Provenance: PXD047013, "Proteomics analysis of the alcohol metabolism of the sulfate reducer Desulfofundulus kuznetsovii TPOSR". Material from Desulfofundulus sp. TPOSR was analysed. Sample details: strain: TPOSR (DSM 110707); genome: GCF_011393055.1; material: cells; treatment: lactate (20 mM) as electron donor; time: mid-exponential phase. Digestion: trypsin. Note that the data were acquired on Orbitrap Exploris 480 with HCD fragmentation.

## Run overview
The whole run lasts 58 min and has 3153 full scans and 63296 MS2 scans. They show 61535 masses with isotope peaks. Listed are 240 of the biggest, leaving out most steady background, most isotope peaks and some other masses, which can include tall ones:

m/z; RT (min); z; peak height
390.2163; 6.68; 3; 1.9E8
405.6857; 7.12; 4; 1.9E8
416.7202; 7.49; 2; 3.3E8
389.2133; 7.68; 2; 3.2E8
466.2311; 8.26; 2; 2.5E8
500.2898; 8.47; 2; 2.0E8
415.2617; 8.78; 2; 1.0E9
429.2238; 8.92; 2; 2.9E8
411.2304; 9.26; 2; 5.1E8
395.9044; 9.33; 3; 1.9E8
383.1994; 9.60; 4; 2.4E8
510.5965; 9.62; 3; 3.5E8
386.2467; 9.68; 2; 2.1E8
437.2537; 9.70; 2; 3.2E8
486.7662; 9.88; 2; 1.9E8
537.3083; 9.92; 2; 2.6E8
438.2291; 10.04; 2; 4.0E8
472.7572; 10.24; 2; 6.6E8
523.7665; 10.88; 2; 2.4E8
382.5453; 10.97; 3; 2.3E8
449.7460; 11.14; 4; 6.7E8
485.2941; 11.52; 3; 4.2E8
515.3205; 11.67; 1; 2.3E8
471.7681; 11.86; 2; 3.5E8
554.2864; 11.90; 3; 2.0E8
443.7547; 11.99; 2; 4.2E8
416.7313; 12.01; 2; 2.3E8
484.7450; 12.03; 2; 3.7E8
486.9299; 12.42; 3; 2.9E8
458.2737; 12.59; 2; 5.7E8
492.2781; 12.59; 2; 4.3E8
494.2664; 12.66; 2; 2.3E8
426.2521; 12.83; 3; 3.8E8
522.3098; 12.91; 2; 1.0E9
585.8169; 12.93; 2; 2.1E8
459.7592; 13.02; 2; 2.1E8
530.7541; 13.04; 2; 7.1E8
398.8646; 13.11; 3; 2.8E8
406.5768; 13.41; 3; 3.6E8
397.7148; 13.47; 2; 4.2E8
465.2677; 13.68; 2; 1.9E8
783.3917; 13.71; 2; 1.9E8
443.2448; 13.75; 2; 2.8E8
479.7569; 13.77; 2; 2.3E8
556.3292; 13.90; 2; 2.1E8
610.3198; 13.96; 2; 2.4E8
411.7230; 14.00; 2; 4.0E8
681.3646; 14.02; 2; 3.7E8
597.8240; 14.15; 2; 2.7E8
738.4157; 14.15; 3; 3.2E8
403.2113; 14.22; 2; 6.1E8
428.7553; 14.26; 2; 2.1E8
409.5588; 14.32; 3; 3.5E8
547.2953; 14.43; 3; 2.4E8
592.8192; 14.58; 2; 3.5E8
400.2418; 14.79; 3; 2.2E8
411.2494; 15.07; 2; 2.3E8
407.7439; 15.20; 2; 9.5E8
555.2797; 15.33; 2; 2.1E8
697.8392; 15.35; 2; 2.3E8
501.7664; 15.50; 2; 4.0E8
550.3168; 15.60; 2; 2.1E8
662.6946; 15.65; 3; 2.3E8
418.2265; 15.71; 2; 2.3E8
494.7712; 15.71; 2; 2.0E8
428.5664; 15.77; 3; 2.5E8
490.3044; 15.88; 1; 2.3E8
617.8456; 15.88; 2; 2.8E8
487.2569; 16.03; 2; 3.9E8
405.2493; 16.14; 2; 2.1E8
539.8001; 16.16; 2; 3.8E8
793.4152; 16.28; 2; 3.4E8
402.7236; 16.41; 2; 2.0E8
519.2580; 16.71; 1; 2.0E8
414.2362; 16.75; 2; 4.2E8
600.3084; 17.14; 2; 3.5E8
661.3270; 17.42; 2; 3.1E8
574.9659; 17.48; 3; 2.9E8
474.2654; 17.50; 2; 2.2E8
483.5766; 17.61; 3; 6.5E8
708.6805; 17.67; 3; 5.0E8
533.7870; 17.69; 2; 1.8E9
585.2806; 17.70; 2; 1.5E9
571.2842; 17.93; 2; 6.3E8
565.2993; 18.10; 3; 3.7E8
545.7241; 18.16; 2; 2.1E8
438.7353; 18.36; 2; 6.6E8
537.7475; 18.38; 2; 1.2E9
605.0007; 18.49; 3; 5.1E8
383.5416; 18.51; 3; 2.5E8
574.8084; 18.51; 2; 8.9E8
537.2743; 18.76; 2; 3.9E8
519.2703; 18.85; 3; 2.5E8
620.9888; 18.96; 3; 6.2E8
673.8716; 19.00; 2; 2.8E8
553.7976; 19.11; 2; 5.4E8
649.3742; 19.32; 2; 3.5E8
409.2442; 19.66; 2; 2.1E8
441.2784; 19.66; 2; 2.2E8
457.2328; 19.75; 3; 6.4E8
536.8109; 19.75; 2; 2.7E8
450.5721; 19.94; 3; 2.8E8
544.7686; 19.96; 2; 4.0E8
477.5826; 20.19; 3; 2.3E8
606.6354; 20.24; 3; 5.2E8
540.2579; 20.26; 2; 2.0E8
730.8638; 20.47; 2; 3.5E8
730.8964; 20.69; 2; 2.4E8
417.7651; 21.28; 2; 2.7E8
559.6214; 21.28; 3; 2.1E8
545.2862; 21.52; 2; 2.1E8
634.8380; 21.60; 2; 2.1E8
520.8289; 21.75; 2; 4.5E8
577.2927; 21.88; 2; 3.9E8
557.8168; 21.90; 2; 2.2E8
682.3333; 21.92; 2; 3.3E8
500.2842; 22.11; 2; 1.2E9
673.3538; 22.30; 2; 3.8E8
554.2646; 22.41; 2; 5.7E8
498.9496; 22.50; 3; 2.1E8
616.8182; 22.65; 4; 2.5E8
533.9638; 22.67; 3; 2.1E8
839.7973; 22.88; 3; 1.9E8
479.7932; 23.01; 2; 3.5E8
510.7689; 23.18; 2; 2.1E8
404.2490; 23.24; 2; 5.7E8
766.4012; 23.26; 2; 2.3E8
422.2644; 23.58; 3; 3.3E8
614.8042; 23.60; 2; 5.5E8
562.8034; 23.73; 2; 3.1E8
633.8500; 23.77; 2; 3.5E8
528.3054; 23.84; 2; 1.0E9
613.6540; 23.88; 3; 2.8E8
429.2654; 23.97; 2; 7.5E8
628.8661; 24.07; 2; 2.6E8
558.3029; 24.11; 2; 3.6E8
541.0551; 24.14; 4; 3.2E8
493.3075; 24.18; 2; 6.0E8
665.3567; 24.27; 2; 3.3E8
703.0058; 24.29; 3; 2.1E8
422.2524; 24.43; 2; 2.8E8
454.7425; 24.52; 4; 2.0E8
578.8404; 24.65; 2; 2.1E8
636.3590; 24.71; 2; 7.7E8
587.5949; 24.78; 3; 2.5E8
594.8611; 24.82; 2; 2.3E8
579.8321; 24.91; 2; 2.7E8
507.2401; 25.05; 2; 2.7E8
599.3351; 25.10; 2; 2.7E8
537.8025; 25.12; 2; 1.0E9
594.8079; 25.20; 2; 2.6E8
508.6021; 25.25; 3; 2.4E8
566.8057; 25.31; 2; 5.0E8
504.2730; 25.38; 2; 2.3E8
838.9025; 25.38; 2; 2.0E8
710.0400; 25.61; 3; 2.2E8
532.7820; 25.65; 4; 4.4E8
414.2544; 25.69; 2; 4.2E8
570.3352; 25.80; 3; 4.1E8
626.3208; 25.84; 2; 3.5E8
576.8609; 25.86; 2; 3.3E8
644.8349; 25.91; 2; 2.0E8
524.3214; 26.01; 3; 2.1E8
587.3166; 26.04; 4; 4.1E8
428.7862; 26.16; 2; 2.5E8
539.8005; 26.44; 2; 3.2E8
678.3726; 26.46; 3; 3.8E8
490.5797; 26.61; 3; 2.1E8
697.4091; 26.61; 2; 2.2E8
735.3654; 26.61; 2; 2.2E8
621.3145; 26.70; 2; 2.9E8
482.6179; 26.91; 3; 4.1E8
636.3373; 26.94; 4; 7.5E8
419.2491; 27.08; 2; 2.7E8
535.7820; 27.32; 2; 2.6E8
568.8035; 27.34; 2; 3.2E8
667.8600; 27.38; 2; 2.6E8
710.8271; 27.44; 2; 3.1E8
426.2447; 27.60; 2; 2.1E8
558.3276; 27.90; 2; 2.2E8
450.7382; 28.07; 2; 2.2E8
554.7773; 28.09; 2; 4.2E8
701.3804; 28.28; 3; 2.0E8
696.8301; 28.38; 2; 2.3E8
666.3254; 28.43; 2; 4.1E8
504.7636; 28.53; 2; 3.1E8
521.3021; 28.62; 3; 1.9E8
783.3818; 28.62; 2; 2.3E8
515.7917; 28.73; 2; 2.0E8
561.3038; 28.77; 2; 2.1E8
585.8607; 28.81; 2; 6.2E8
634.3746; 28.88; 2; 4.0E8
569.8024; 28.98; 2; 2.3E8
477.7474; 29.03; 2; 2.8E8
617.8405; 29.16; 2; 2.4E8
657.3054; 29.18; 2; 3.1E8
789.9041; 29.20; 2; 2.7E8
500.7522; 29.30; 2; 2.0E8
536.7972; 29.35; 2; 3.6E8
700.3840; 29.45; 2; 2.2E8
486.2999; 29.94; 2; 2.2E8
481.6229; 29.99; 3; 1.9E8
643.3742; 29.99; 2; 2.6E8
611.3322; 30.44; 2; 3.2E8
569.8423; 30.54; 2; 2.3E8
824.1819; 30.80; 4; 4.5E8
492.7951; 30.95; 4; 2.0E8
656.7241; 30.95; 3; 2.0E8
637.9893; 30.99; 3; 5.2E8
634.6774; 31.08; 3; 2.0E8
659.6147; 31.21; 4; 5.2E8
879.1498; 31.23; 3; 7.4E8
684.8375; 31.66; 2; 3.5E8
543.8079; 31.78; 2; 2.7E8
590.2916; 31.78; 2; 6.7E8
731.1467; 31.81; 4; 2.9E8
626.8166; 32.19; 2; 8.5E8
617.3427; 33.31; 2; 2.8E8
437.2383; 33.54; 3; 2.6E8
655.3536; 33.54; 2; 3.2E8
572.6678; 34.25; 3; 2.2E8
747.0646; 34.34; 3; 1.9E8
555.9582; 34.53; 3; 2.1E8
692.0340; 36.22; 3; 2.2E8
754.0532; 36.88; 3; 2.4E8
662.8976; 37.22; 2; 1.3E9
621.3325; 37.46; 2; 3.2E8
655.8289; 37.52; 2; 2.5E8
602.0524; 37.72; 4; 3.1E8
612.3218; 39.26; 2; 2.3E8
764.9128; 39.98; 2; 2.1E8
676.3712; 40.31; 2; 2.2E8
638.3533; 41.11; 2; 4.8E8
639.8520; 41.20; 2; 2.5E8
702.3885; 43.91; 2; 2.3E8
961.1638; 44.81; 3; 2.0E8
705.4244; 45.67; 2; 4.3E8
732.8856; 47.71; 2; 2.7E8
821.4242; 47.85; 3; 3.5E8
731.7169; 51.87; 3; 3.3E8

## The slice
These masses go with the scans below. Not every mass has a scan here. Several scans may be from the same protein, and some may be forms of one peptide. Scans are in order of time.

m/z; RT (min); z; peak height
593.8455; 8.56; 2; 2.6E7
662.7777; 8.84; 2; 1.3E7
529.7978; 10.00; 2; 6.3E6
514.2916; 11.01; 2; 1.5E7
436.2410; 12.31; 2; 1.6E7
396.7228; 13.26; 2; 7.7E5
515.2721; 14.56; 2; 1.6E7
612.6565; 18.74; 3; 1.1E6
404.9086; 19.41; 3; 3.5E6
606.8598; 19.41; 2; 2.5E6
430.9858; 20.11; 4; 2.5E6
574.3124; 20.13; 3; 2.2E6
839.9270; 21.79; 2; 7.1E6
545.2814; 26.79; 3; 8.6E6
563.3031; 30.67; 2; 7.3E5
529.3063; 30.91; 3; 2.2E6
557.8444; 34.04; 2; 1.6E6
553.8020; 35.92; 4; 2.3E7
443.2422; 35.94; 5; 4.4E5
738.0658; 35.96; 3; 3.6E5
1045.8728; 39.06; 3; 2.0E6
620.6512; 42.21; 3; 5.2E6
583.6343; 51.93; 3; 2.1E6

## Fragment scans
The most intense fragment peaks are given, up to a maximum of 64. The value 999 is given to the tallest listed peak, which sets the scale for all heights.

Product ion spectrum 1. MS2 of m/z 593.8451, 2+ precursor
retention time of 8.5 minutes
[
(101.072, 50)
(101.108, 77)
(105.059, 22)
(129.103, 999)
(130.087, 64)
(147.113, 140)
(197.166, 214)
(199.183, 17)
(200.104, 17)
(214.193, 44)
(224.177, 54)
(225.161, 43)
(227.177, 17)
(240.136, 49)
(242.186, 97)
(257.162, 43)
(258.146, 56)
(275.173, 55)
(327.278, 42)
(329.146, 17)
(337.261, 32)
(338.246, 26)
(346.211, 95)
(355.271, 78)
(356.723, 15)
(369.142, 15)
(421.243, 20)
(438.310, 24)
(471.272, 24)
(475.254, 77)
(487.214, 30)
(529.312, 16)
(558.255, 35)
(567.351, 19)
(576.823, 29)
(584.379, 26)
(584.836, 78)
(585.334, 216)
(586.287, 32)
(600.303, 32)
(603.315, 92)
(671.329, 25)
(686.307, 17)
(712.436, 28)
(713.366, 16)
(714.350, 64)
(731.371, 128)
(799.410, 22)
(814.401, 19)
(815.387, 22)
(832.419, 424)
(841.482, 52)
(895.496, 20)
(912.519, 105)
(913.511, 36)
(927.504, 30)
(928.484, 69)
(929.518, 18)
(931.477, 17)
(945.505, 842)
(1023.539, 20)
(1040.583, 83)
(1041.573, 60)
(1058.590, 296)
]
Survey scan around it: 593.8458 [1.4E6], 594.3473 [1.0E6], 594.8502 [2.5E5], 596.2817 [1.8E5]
ID: KILTQQEAQK
Probability: 99%
Close rivals: none
Peak assignments: 101.072 = imm Q | 101.108 = a1 | 129.103 = y1-H2O | 130.087 = y1-NH3 | 147.113 = y1 | 199.183 = IL-CO internal | 200.104 = AQ internal | 214.193 = a2 | 224.177 = b2-H2O | 225.161 = b2-NH3 | 227.177 = IL internal | 242.186 = b2 | 257.162 = y2-H2O | 258.146 = y2-NH3 | 275.173 = y2 | 327.278 = a3 | 329.146 = QEA internal | 337.261 = b3-H2O | 338.246 = b3-NH3 | 346.211 = y3 | 355.271 = b3 | 356.723 = b6^2+ | 421.243 = b7^2+ | 438.310 = b4-H2O | 475.254 = y4 | 487.214 = TQQE internal | 567.351 = b5-NH3 | 584.379 = b5 | 584.836 = precursor-H2O^2+ | 585.334 = precursor-NH3^2+ | 586.287 = y5-NH3 | 603.315 = y5 | 712.436 = b6 | 713.366 = y6-H2O | 714.350 = y6-NH3 | 731.371 = y6 | 815.387 = y7-NH3 | 832.419 = y7 | 841.482 = b7 | 895.496 = b8-NH3 | 912.519 = b8 | 928.484 = y8-NH3 | 945.505 = y8 | 1040.583 = b9 | 1058.590 = y9

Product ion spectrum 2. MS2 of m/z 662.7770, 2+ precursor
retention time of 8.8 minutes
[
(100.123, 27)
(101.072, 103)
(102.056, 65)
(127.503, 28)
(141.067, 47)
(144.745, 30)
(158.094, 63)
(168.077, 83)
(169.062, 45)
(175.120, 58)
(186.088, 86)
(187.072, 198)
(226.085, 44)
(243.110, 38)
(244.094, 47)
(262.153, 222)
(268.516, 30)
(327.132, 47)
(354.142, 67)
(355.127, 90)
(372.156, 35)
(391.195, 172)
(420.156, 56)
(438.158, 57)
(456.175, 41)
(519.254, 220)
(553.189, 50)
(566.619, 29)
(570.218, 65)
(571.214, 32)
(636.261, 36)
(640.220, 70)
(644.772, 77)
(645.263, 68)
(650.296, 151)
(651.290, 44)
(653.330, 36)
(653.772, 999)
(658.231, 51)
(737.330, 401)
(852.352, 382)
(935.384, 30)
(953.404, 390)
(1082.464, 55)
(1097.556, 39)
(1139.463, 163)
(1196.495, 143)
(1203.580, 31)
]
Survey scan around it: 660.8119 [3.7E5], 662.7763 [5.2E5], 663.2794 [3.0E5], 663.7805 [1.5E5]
ID: QGGETDSMQESR
Probability: 99%
Close rivals: none
Peak assignments: 101.072 = a1 | 102.056 = imm E | 158.094 = a2 | 168.077 = b2-H2O | 169.062 = b2-NH3 | 175.120 = y1 | 186.088 = b2 | 187.072 = GE internal | 226.085 = b3-NH3 | 243.110 = b3 | 244.094 = GGE internal | 262.153 = y2 | 354.142 = b4-H2O | 355.127 = b4-NH3 | 372.156 = b4 | 391.195 = y3 | 456.175 = b5-NH3 | 519.254 = y4 | 570.218 = b6-H2O | 650.296 = y5 | 653.772 = precursor-H2O^2+ | 658.231 = b7-NH3 | 737.330 = y6 | 852.352 = y7 | 935.384 = y8-H2O | 953.404 = y8 | 1139.463 = y10 | 1196.495 = y11

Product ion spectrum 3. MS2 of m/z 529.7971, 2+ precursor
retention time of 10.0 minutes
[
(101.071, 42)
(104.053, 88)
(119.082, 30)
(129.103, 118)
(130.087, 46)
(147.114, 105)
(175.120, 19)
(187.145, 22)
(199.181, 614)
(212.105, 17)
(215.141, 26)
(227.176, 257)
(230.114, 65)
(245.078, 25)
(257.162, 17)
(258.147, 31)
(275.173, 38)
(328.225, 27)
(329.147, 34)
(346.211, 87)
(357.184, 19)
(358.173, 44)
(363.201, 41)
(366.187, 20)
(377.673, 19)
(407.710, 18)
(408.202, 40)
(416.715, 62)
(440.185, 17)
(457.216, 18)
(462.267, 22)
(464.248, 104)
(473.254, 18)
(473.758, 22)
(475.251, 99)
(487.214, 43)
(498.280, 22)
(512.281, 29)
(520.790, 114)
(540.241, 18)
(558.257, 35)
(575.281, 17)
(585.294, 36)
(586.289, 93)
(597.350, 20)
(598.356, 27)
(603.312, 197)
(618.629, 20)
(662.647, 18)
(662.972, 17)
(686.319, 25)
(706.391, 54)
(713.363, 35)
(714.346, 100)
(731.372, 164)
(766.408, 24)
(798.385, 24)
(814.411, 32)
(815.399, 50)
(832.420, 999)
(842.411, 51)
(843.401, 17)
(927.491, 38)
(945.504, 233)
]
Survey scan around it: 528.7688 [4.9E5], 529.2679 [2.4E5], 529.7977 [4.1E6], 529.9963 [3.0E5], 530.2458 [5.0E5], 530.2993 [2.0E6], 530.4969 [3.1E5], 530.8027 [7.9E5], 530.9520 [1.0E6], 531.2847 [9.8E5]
Compared with scan 1, this peptide measures about 128.10 Da lighter. The peaks in common include scan 1's y1, y2, y3, y4, y5, y6, y7 and y8. Moved by the same mass: scan 1's b3 to 227.176 (b2 here).
ID: ILTQQEAQK
Probability: 99%
Close rivals: none
Peak assignments: 101.071 = imm Q | 129.103 = y1-H2O | 130.087 = y1-NH3 | 147.114 = y1 | 187.145 = LT-CO internal | 199.181 = a2 | 212.105 = TQ-H2O internal | 215.141 = LT internal | 227.176 = b2 | 230.114 = TQ internal | 257.162 = y2-H2O | 258.147 = y2-NH3 | 275.173 = y2 | 328.225 = b3 | 329.147 = QEA internal | 346.211 = y3 | 357.184 = y6-H2O^2+ | 358.173 = TQQ internal | 366.187 = y6^2+ | 407.710 = y7-H2O^2+ | 408.202 = y7-NH3^2+ | 416.715 = y7^2+ | 464.248 = y8-H2O^2+ | 473.254 = y8^2+ | 473.758 = y8^2+ iso1 | 475.251 = y4 | 487.214 = TQQE internal | 520.790 = precursor-H2O^2+ | 585.294 = y5-H2O | 586.289 = y5-NH3 | 603.312 = y5 | 713.363 = y6-H2O | 714.346 = y6-NH3 | 731.372 = y6 | 766.408 = b7-H2O | 814.411 = y7-H2O | 815.399 = y7-NH3 | 832.420 = y7 | 927.491 = y8-H2O | 945.504 = y8

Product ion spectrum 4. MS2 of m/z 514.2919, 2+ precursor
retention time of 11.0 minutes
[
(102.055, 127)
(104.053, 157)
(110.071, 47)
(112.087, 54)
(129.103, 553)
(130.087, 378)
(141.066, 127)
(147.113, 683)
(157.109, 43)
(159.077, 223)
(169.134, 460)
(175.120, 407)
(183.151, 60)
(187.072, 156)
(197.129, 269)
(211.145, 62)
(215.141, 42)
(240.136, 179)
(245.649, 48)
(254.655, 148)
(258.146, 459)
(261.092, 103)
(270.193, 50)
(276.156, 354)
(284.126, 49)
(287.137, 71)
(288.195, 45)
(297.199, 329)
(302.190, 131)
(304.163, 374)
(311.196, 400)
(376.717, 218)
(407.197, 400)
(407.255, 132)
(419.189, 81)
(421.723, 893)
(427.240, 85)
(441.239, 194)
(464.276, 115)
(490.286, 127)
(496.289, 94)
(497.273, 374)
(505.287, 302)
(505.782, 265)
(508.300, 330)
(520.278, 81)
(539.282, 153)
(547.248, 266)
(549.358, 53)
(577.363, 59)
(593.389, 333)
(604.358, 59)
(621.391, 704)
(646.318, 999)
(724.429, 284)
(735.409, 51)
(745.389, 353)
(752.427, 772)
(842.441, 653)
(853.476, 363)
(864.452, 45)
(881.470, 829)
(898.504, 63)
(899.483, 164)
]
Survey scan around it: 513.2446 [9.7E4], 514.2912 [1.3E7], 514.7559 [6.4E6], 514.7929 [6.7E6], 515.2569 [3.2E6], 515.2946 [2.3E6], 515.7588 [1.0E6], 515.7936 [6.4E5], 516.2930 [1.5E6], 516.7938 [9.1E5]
ID: RLHTIMEK
Probability: 99%
Close rivals: none
Peak assignments: 102.055 = imm E | 104.053 = imm M | 110.071 = imm H | 112.087 = imm R-NH3 | 129.103 = y1-H2O | 130.087 = y1-NH3 | 147.113 = y1 | 197.129 = TI-H2O internal | 215.141 = TI internal | 245.649 = b4-H2O^2+ | 254.655 = b4^2+ | 258.146 = y2-H2O | 261.092 = ME internal | 270.193 = b2 | 276.156 = y2 | 302.190 = b5-H2O^2+ | 311.196 = b5^2+ | 376.717 = b6^2+ | 407.197 = y3 | 407.255 = b3 | 441.239 = b7^2+ | 490.286 = b4-H2O | 505.287 = precursor-H2O^2+ | 505.782 = precursor-NH3^2+ | 508.300 = b4 | 520.278 = y4 | 593.389 = a5 | 604.358 = b5-NH3 | 621.391 = b5 | 724.429 = a6 | 752.427 = b6 | 853.476 = a7 | 881.470 = b7
Apparently also in the isolation window: GEPVVQDER [z=2] - 175.120 = y1 | 187.072 = b2 | 284.126 = b3 | 304.163 = y2 | 419.189 = y3 | 547.248 = y4 | 646.318 = y5 | 745.389 = y6 | 842.441 = y7

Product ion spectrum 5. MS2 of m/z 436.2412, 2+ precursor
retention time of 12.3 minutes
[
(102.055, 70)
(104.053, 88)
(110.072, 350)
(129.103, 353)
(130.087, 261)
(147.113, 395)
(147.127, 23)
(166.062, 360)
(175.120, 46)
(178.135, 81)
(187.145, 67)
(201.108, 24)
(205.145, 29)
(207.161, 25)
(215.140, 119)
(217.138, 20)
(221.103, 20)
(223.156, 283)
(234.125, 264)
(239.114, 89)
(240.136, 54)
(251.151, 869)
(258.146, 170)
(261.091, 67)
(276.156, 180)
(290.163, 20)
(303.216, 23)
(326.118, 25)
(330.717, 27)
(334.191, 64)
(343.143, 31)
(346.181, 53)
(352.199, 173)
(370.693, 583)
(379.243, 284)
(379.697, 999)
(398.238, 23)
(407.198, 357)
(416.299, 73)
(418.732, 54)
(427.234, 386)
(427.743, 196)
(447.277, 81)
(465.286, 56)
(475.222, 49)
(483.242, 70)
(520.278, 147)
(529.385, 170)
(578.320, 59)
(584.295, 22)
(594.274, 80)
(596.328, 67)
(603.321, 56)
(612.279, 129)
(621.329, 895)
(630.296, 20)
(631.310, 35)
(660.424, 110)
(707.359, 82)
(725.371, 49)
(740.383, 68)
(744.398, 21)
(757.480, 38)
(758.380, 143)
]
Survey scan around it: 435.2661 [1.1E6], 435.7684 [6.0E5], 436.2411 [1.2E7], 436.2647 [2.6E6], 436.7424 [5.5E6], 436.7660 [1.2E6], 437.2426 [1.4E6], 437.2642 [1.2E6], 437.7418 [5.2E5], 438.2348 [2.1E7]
Against scan 4, the neutral mass is about 156.10 Da lighter. Recurring here: that scan's y1, y2, y3 and y4. Moved by the same mass: that scan's b3 to 251.151 (b2 here), b4 to 352.199 (b3 here), b5 to 465.286 (b4 here), b6 to 596.328 (b5 here), b7 to 725.371 (b6 here).
ID: LHTIMEK
Probability: 99%
Close rivals: none
Peak assignments: 102.055 = imm E | 104.053 = imm M | 110.072 = imm H | 129.103 = y1-H2O | 130.087 = y1-NH3 | 147.113 = y1 | 187.145 = TI-CO internal | 215.140 = TI internal | 221.103 = HT-H2O internal | 223.156 = a2 | 239.114 = HT internal | 251.151 = b2 | 258.146 = y2-H2O | 261.091 = ME internal | 276.156 = y2 | 334.191 = b3-H2O | 346.181 = TIM internal | 352.199 = b3 | 370.693 = y6-H2O^2+ | 379.697 = y6^2+ | 407.198 = y3 | 427.234 = precursor-H2O^2+ | 447.277 = b4-H2O | 465.286 = b4 | 475.222 = TIME internal | 483.242 = HTIM internal | 520.278 = y4 | 578.320 = b5-H2O | 596.328 = b5 | 603.321 = y5-H2O | 621.329 = y5 | 707.359 = b6-H2O | 725.371 = b6 | 740.383 = y6-H2O | 758.380 = y6

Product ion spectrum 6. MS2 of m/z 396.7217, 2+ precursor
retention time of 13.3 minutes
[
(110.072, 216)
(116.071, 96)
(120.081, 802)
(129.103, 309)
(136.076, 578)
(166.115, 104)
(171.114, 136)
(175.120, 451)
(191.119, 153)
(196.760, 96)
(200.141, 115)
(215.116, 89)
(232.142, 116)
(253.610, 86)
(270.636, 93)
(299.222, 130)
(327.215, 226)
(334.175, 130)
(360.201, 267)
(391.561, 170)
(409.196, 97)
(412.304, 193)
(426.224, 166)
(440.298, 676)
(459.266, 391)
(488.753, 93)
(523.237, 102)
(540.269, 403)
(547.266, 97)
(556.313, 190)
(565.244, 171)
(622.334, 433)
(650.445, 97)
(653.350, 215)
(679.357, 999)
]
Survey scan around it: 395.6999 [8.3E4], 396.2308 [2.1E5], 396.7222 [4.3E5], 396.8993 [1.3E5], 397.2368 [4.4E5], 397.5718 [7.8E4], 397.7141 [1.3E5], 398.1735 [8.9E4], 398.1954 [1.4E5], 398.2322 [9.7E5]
ID: LGYVQGR
Probability: 90%
Close rivals: none
Peak assignments: 136.076 = imm Y | 171.114 = b2 | 175.120 = y1 | 215.116 = y2-NH3 | 232.142 = y2 | 334.175 = b3 | 360.201 = y3 | 459.266 = y4 | 622.334 = y5 | 679.357 = y6
Apparently also in the isolation window: RGLLPLNHNR [z=3] - 327.215 = b3 | 426.224 = y3 | 440.298 = b4 | 540.269 = y4 | 653.350 = y5

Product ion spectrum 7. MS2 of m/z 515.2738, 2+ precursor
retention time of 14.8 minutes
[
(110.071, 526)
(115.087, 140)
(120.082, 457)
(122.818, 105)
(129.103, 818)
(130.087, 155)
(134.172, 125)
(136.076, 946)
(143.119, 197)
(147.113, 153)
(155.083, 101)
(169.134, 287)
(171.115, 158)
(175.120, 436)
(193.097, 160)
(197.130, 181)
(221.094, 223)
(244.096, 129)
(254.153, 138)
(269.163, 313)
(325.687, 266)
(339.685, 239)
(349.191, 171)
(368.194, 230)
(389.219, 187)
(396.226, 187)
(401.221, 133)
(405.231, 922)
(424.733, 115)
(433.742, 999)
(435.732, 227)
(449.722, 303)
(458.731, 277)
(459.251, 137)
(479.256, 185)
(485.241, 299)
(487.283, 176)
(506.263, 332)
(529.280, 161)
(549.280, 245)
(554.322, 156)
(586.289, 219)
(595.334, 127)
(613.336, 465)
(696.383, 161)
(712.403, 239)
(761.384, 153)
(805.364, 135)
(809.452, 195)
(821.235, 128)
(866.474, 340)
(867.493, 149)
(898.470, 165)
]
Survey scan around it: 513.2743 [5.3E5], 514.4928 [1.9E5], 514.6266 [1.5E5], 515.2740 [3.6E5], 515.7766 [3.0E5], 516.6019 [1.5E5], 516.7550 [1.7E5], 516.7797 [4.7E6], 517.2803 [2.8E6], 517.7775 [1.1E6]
ID: YGPVKTDHI
Probability: 99%
Close rivals: none
Peak assignments: 110.071 = imm H | 136.076 = imm Y | 155.083 = GP internal | 169.134 = PV-CO internal | 193.097 = a2 | 197.130 = PV internal | 221.094 = b2 | 254.153 = GPV internal | 269.163 = y2 | 396.226 = y7-H2O^2+ | 405.231 = y7^2+ | 424.733 = y8-H2O^2+ | 433.742 = y8^2+ | 449.722 = b8^2+ | 485.241 = y4 | 506.263 = precursor-H2O^2+ | 595.334 = y5-H2O | 613.336 = y5 | 712.403 = y6 | 761.384 = b7 | 809.452 = y7 | 866.474 = y8

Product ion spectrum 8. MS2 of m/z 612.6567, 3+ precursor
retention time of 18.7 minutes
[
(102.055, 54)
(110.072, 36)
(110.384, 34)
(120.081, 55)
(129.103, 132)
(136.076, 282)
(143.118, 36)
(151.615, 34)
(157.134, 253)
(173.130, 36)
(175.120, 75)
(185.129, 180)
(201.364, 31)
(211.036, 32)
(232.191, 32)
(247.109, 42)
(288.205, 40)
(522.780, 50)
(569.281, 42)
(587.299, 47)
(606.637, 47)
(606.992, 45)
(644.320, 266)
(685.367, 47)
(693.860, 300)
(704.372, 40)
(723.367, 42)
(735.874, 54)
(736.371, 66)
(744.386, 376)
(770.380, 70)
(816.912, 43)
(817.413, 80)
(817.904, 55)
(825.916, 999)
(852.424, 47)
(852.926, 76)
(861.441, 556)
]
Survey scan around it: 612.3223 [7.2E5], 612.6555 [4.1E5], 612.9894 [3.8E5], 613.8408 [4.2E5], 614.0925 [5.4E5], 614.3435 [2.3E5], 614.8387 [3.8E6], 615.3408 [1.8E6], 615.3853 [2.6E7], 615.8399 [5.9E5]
ID: IAYTVNEQTENIGARR as its M+1 isotope
Probability: 99%
Close rivals: none
Peak assignments: 102.055 = imm E | 136.076 = imm Y | 157.134 = a2 | 175.120 = y1 | 185.129 = b2 | 522.780 = y9^2+ | 587.299 = y10^2+ | 606.637 = precursor-NH3^3+ | 644.320 = y11^2+ | 693.860 = y12^2+ | 735.874 = y13-NH3^2+ | 736.371 = y13-NH3^2+ iso1 | 744.386 = y13^2+ | 816.912 = y14-H2O^2+ | 817.413 = y14-NH3^2+ | 825.916 = y14^2+ | 852.424 = y15-H2O^2+ | 852.926 = y15-NH3^2+ | 861.441 = y15^2+

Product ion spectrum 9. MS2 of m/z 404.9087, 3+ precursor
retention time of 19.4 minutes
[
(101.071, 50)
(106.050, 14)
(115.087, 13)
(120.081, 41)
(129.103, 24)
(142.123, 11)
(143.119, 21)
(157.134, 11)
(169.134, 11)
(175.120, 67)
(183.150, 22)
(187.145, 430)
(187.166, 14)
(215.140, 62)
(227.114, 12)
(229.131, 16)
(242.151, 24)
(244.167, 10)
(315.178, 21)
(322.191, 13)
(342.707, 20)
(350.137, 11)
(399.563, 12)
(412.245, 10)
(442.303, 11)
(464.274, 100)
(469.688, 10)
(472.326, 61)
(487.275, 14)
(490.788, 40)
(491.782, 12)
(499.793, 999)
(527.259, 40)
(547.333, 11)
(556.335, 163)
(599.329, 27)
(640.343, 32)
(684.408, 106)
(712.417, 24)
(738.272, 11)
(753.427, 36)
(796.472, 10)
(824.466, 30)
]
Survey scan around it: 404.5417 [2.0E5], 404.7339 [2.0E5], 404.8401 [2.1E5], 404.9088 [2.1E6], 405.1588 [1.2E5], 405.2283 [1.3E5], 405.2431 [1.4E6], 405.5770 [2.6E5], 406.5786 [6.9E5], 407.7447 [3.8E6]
ID: TLASRPDLLAR
Probability: 99%
Close rivals: none
Peak assignments: 175.120 = y1 | 187.145 = a2 | 215.140 = b2 | 229.131 = y2-NH3 | 315.178 = ASR internal | 342.707 = y6^2+ | 412.245 = y7-NH3^2+ | 464.274 = y8^2+ | 472.326 = y4 | 490.788 = y9-H2O^2+ | 499.793 = y9^2+ | 547.333 = y10-H2O^2+ | 556.335 = y10^2+ | 684.408 = y6

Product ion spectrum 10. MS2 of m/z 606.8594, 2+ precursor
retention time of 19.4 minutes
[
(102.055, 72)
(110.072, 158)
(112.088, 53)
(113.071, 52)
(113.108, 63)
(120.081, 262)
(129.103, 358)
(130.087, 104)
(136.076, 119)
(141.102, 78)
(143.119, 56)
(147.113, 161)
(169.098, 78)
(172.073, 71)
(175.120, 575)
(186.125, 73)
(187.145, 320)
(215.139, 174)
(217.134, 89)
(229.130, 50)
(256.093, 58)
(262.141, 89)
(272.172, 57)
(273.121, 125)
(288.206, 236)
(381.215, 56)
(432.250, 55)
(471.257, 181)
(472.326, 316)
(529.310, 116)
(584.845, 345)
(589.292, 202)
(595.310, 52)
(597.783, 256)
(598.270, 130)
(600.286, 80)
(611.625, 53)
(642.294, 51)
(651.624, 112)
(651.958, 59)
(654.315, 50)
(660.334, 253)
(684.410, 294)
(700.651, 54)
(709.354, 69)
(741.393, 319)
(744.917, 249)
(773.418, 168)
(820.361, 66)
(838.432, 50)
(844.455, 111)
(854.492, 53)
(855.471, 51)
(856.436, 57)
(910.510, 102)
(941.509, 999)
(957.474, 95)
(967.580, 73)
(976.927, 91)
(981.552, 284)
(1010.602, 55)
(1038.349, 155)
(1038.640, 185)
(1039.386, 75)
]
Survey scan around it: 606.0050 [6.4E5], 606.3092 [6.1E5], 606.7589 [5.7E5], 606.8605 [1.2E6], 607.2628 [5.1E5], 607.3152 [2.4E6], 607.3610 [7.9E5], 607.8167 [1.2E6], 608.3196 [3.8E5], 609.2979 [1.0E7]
The same neutral mass as scan 9, in a different charge state and at about the same time. Shared peaks include that scan's b2, y1, y4 and y6.
ID: TLASRPDLLAR
Probability: 90%
Close rivals: none
Peak assignments: 112.088 = imm R-NH3 | 175.120 = y1 | 187.145 = a2 | 215.139 = b2 | 229.130 = y2-NH3 | 472.326 = y4 | 529.310 = b5 | 684.410 = y6 | 741.393 = b7 | 910.510 = y8-NH3 | 981.552 = y9-NH3

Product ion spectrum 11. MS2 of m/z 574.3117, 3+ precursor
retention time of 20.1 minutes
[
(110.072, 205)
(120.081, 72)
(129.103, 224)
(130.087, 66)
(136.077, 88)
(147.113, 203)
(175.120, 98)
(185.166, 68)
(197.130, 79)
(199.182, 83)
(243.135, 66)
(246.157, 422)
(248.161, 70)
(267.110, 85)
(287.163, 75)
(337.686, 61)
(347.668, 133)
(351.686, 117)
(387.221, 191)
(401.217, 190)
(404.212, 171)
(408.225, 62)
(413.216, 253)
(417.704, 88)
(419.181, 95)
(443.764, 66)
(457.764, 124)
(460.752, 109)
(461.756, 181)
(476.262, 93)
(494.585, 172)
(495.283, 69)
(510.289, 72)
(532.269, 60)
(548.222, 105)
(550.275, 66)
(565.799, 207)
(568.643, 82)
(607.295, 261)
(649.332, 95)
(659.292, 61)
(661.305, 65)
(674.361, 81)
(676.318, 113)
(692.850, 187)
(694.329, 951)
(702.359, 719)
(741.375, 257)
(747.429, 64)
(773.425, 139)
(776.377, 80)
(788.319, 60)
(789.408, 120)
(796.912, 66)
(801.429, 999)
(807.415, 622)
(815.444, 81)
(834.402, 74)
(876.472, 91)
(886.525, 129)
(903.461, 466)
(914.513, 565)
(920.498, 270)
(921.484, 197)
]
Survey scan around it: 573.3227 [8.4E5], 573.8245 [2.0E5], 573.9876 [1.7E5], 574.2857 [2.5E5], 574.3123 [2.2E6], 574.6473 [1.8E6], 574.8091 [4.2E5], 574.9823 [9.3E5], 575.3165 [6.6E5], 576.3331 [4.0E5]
ID: GYRVPEVLLSGHHEK
Probability: 99%
Close rivals: none
Peak assignments: 110.072 = imm H | 129.103 = y1-H2O | 130.087 = y1-NH3 | 136.077 = imm Y | 147.113 = y1 | 197.130 = VP internal | 267.110 = HE internal | 287.163 = b5^2+ | 347.668 = y6^2+ | 351.686 = b6^2+ | 401.217 = b7^2+ | 404.212 = y7^2+ | 413.216 = y3 | 419.181 = SGHH internal | 457.764 = b8^2+ | 460.752 = y8^2+ | 476.262 = b4 | 510.289 = y9^2+ | 532.269 = y4-H2O | 550.275 = y4 | 565.799 = y10-H2O^2+ | 607.295 = y5 | 674.361 = a6 | 676.318 = y6-H2O | 694.329 = y6 | 702.359 = b6 | 789.408 = y7-H2O | 801.429 = b7 | 807.415 = y7 | 914.513 = b8 | 920.498 = y8

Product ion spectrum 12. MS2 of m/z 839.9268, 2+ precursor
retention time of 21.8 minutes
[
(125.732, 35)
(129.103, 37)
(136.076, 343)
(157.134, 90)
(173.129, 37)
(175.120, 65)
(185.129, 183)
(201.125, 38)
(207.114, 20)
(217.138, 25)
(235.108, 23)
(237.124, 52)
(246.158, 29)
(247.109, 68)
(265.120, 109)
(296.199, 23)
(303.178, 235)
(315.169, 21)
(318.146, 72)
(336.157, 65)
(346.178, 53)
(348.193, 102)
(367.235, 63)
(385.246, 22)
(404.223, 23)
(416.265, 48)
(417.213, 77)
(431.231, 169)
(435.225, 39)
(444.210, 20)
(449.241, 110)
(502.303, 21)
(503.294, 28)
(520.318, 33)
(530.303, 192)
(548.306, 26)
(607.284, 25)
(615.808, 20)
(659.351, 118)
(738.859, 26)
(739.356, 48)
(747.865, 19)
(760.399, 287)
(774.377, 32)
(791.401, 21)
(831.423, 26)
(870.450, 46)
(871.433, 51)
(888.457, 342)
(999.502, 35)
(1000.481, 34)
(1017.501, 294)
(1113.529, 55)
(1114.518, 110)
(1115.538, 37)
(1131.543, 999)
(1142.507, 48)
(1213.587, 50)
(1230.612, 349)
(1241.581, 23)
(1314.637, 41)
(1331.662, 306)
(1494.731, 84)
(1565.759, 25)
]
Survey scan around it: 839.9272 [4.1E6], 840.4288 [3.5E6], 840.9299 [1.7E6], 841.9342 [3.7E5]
ID: IAYTVNEQTENIGAR
Probability: 99%
Close rivals: none
Peak assignments: 136.076 = imm Y | 157.134 = a2 | 173.129 = TV-CO internal | 175.120 = y1 | 185.129 = b2 | 201.125 = TV internal | 207.114 = AY-CO internal | 235.108 = AY internal | 237.124 = YT-CO internal | 246.158 = y2 | 247.109 = YT-H2O internal | 265.120 = YT internal | 303.178 = y3 | 315.169 = TVN internal | 318.146 = AYT-H2O internal | 336.157 = AYT internal | 348.193 = b3 | 416.265 = y4 | 431.231 = b4-H2O | 435.225 = AYTV internal | 444.210 = TVNE internal | 449.241 = b4 | 520.318 = a5 | 530.303 = y5 | 548.306 = b5 | 615.808 = y11^2+ | 659.351 = y6 | 738.859 = y13-H2O^2+ | 739.356 = y13-NH3^2+ | 747.865 = y13^2+ | 760.399 = y7 | 774.377 = b7-NH3 | 791.401 = b7 | 831.423 = precursor-NH3^2+ | 870.450 = y8-H2O | 871.433 = y8-NH3 | 888.457 = y8 | 1000.481 = y9-NH3 | 1017.501 = y9 | 1113.529 = y10-H2O | 1114.518 = y10-NH3 | 1131.543 = y10 | 1213.587 = y11-NH3 | 1230.612 = y11 | 1314.637 = y12-NH3 | 1331.662 = y12 | 1494.731 = y13 | 1565.759 = y14

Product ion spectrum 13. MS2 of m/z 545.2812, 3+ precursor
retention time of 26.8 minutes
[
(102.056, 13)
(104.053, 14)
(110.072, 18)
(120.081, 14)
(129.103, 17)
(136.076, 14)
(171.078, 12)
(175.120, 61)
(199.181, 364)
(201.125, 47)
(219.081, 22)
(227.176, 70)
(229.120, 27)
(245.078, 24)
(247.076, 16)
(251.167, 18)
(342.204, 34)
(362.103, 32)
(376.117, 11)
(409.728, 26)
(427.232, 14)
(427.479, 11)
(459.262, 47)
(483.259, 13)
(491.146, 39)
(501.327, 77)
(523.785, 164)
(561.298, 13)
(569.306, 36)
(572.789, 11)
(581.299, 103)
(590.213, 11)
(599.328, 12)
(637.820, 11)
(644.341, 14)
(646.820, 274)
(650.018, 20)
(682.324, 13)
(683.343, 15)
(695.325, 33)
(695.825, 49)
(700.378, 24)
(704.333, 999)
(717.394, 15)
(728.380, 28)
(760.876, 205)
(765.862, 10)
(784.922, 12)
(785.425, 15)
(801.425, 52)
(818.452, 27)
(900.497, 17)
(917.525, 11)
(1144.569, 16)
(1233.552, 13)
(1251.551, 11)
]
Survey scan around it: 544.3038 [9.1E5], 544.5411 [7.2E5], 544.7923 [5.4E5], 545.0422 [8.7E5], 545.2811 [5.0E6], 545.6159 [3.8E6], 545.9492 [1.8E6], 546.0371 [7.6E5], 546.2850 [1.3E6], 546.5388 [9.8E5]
ID: LIDMDEVTTDAVRR
Probability: 90%
Close rivals: LIDMDEVTSEAVRR (confidence 10%)
The evidence is split between these peptides.
Peak assignments for the first candidate: 102.056 = imm E | 104.053 = imm M | 175.120 = y1 | 199.181 = a2 | 201.125 = VT internal | 219.081 = DM-CO internal | 227.176 = b2 | 229.120 = ID internal | 245.078 = DE internal | 247.076 = DM internal | 251.167 = y4^2+ | 342.204 = b3 | 362.103 = DMD internal | 376.117 = MDE internal | 409.728 = y7^2+ | 459.262 = y8^2+ | 491.146 = DMDE internal | 501.327 = y4 | 523.785 = y9^2+ | 572.789 = y10-NH3^2+ | 581.299 = y10^2+ | 599.328 = y5-NH3 | 637.820 = y11-H2O^2+ | 646.820 = y11^2+ | 695.325 = y12-H2O^2+ | 695.825 = y12-NH3^2+ | 700.378 = y6-NH3 | 704.333 = y12^2+ | 760.876 = y13^2+ | 801.425 = y7-NH3 | 818.452 = y7 | 900.497 = y8-NH3 | 917.525 = y8 | 1144.569 = y10-NH3

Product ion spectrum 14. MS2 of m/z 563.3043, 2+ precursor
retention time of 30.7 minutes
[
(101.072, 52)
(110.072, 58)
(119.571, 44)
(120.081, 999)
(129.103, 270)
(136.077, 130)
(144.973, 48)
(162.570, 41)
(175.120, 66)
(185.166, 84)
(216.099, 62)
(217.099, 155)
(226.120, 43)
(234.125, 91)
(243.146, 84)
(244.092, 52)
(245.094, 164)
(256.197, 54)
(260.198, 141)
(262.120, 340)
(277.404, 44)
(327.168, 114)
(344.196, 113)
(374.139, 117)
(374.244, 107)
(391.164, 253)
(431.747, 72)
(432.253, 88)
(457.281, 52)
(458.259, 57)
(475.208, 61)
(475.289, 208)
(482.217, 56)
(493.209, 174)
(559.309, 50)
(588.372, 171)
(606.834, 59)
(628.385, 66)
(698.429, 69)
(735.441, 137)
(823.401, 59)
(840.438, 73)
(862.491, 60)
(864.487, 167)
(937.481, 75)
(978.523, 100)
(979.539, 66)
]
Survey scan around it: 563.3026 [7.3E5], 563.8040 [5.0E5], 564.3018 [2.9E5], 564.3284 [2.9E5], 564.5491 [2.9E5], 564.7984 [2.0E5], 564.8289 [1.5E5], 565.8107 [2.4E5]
ID: unknown

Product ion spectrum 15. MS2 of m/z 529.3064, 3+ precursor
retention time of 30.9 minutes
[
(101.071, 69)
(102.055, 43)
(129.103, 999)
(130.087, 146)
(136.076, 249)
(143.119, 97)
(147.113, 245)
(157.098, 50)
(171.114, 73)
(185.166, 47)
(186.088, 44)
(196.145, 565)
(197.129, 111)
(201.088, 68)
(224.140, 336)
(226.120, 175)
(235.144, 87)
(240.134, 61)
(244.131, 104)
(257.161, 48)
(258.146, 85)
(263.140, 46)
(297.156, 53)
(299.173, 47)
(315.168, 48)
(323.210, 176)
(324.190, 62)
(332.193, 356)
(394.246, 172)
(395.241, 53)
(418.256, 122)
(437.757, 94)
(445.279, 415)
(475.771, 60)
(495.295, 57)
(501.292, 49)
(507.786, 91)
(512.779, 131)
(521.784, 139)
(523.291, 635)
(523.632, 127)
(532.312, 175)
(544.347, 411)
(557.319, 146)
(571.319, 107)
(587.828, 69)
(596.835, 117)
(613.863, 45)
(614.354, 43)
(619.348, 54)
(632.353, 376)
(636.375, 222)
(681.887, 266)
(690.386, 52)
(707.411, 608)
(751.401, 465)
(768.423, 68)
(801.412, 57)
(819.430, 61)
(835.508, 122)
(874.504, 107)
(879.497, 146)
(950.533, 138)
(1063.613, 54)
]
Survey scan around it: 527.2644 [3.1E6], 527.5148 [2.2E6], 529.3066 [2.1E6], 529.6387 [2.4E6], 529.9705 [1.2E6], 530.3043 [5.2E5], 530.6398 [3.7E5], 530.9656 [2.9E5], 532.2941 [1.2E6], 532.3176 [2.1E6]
ID: no confident match

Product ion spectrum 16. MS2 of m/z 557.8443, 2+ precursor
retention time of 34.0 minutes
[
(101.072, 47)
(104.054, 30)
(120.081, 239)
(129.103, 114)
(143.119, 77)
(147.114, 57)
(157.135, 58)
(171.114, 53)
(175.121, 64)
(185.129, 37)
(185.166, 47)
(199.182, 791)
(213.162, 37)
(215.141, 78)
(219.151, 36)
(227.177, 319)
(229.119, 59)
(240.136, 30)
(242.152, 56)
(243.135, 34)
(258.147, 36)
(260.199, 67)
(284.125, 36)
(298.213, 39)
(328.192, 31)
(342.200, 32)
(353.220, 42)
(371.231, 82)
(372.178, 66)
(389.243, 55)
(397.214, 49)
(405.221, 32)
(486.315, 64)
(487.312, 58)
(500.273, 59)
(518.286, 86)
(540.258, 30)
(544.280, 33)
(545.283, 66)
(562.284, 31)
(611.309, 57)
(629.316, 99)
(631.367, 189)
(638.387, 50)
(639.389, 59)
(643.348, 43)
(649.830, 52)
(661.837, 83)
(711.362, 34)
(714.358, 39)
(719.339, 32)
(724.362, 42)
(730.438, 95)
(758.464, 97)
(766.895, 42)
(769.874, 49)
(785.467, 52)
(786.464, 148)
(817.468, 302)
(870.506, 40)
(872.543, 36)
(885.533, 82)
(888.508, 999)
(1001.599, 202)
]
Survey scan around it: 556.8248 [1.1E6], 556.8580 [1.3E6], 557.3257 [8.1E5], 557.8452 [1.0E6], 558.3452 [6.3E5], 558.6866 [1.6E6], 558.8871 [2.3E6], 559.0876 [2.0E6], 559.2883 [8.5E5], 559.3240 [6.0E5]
ID: ILASVLEEIK
Probability: 99%
Close rivals: none
Peak assignments: 129.103 = y1-H2O | 147.114 = y1 | 157.135 = LA-CO internal | 185.129 = LA internal | 185.166 = VL-CO internal | 199.182 = a2 | 213.162 = VL internal | 215.141 = LE-CO internal | 227.177 = b2 | 240.136 = ASV-H2O internal | 243.135 = LE internal | 258.147 = ASV internal | 260.199 = y2 | 298.213 = b3 | 371.231 = y3-H2O | 372.178 = LEE internal | 389.243 = y3 | 500.273 = y4-H2O | 518.286 = y4 | 631.367 = y5 | 730.438 = y6 | 817.468 = y7 | 870.506 = y8-H2O | 888.508 = y8 | 1001.599 = y9

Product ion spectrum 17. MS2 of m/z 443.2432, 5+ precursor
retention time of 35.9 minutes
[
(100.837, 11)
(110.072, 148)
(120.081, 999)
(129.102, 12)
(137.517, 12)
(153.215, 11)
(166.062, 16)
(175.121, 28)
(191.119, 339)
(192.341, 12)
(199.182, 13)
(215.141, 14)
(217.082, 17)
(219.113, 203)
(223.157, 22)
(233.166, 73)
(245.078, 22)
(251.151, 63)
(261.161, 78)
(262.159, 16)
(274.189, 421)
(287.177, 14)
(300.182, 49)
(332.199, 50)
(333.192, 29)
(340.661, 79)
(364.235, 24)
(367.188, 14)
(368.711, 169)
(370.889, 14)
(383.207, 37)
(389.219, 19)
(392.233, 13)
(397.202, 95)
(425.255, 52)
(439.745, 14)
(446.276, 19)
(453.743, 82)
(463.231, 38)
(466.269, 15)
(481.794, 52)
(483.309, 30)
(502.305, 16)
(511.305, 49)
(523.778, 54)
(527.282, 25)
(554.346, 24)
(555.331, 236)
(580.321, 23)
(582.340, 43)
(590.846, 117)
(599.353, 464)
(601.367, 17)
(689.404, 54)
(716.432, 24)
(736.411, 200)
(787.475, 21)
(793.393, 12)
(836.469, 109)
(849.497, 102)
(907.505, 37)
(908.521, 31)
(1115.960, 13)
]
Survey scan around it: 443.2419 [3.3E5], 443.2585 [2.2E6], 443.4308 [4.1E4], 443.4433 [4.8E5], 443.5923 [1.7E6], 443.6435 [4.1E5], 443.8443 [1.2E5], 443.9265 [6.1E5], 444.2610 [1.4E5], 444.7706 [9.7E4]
ID: RAEEHGIIFLDEIDKIASR
Probability: 99%
Close rivals: none
Peak assignments: 110.072 = imm H | 120.081 = imm F | 175.121 = y1 | 333.192 = y3 | 340.661 = b6^2+ | 397.202 = b7^2+ | 446.276 = y4 | 453.743 = b8^2+ | 466.269 = y8^2+ | 523.778 = y9^2+ | 527.282 = b9^2+ | 580.321 = y10^2+ | 689.404 = y6 | 793.393 = b7
Apparently also in the isolation window: FAFIIHPLDVR [z=3] - 219.113 = b2 | 274.189 = y2 | 389.219 = y3 | 502.305 = y4 | 599.353 = y5 | 736.411 = y6 | 849.497 = y7

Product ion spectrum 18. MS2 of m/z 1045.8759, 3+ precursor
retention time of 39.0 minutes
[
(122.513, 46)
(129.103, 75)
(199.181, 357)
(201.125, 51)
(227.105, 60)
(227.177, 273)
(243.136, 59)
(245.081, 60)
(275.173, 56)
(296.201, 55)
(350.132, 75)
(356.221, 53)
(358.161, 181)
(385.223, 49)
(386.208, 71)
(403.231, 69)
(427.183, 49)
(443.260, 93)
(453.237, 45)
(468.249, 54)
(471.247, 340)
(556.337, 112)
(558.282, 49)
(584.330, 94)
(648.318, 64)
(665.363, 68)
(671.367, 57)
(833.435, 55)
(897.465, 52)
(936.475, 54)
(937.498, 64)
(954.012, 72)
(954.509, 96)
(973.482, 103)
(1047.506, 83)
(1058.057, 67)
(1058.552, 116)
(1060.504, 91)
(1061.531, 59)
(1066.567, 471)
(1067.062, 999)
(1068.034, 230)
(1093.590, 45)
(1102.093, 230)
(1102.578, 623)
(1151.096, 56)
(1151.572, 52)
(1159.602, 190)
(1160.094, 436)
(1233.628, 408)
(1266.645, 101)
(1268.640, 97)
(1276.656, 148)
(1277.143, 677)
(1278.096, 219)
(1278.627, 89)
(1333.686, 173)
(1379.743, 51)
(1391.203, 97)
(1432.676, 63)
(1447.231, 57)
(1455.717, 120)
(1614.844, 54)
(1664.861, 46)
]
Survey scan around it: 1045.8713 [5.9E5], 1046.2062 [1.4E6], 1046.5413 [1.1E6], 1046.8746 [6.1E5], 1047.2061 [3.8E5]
ID: LLEDLSFDAPELQGQTITIDRDYVQQK
Probability: 99%
Close rivals: none
Peak assignments: 129.103 = y1-H2O | 199.181 = a2 | 227.177 = b2 | 243.136 = y4-NH3^2+ | 275.173 = y2 | 356.221 = b3 | 358.161 = LED internal | 385.223 = y3-H2O | 386.208 = y3-NH3 | 403.231 = y3 | 453.237 = b4-H2O | 468.249 = PELQ internal | 471.247 = b4 | 556.337 = a5 | 584.330 = b5 | 665.363 = y5 | 671.367 = b6 | 936.475 = y7 | 1058.057 = y18-NH3^2+ | 1058.552 = y18-NH3^2+ iso1 | 1066.567 = y18^2+ | 1067.062 = y18^2+ iso1 | 1102.093 = y19^2+ | 1151.096 = y20-NH3^2+ | 1159.602 = y20^2+ | 1160.094 = y20^2+ iso1 | 1276.656 = y22^2+ | 1664.861 = y14

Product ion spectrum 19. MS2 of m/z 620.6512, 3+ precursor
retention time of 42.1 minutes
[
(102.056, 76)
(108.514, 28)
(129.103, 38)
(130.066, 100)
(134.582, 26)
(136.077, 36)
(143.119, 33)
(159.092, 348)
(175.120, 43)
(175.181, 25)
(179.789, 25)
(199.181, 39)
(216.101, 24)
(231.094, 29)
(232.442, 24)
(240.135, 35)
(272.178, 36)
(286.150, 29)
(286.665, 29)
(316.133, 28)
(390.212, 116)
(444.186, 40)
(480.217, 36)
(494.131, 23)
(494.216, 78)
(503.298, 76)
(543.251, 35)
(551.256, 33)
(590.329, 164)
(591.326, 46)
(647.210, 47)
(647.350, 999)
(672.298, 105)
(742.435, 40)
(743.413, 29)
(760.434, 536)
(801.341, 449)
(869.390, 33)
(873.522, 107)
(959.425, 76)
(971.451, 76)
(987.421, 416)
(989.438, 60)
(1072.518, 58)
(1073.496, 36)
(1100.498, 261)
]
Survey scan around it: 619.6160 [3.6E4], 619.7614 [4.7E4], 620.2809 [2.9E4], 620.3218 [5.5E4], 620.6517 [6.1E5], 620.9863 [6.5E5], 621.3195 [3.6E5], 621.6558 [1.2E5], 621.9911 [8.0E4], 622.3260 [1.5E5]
ID: not identified

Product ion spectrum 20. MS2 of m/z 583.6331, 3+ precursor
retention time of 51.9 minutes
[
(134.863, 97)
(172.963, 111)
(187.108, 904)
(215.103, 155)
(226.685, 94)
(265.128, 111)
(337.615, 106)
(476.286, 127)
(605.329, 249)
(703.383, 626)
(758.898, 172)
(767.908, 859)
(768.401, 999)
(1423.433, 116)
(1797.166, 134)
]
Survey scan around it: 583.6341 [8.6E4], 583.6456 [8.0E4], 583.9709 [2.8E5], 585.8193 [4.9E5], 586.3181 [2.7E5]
ID: DVESMVRDLVETSIR
Probability: 90%
Close rivals: none
Peak assignments: 187.108 = a2 | 215.103 = b2 | 476.286 = y4 | 605.329 = y5 | 703.383 = y12^2+ | 758.898 = y13-H2O^2+ | 767.908 = y13^2+

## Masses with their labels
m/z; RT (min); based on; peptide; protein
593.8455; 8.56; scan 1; KILTQQEAQK; hslU
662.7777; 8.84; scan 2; QGGETDSMQESR; hslU
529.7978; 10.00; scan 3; ILTQQEAQK; hslU
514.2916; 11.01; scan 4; RLHTIMEK; hslU
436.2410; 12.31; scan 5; LHTIMEK; hslU
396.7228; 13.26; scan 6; LGYVQGR; Helicase conserved C-terminal domain-containing protein (A0A1M6B0Z4)
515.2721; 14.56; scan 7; YGPVKTDHI; hslU
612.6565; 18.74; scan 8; IAYTVNEQTENIGARR as its M+1 isotope; hslU
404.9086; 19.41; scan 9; TLASRPDLLAR; trmD
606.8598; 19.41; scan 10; TLASRPDLLAR; trmD
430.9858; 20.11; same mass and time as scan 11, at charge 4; GYRVPEVLLSGHHEK; trmD
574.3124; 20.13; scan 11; GYRVPEVLLSGHHEK; trmD
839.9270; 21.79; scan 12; IAYTVNEQTENIGAR; hslU
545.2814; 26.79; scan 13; LIDMDEVTTDAVRR; hslU
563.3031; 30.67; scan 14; no label; -
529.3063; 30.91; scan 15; no label; -
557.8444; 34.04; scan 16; ILASVLEEIK; trmD
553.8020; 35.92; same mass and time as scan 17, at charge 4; RAEEHGIIFLDEIDKIASR; hslU
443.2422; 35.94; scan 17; RAEEHGIIFLDEIDKIASR; hslU
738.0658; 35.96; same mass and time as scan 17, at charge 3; RAEEHGIIFLDEIDKIASR; hslU
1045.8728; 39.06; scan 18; LLEDLSFDAPELQGQTITIDRDYVQQK; hslU
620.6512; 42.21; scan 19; no label; -
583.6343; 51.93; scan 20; DVESMVRDLVETSIR; hslU

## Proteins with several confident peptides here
- Scans 1, 2, 3, 4, 5, 7, 8, 12, 13, 17, 18 and 20: 12 peptides of ATP-dependent protease ATPase subunit HslU (hslU, A0A1M6EY39, Desulfofundulus thermosubterraneus). These scans cover residues 95-109, 162-173, 249-290, 320-328 and 405-454 of its 469 residues.
- Scans 9, 10, 11 and 16: 3 peptides of tRNA (guanine-N(1)-)-methyltransferase (trmD, A0A1M6KUN3, Desulfofundulus thermosubterraneus). These scans cover residues 189-203, 216-226 and 236-245 of its 252 residues.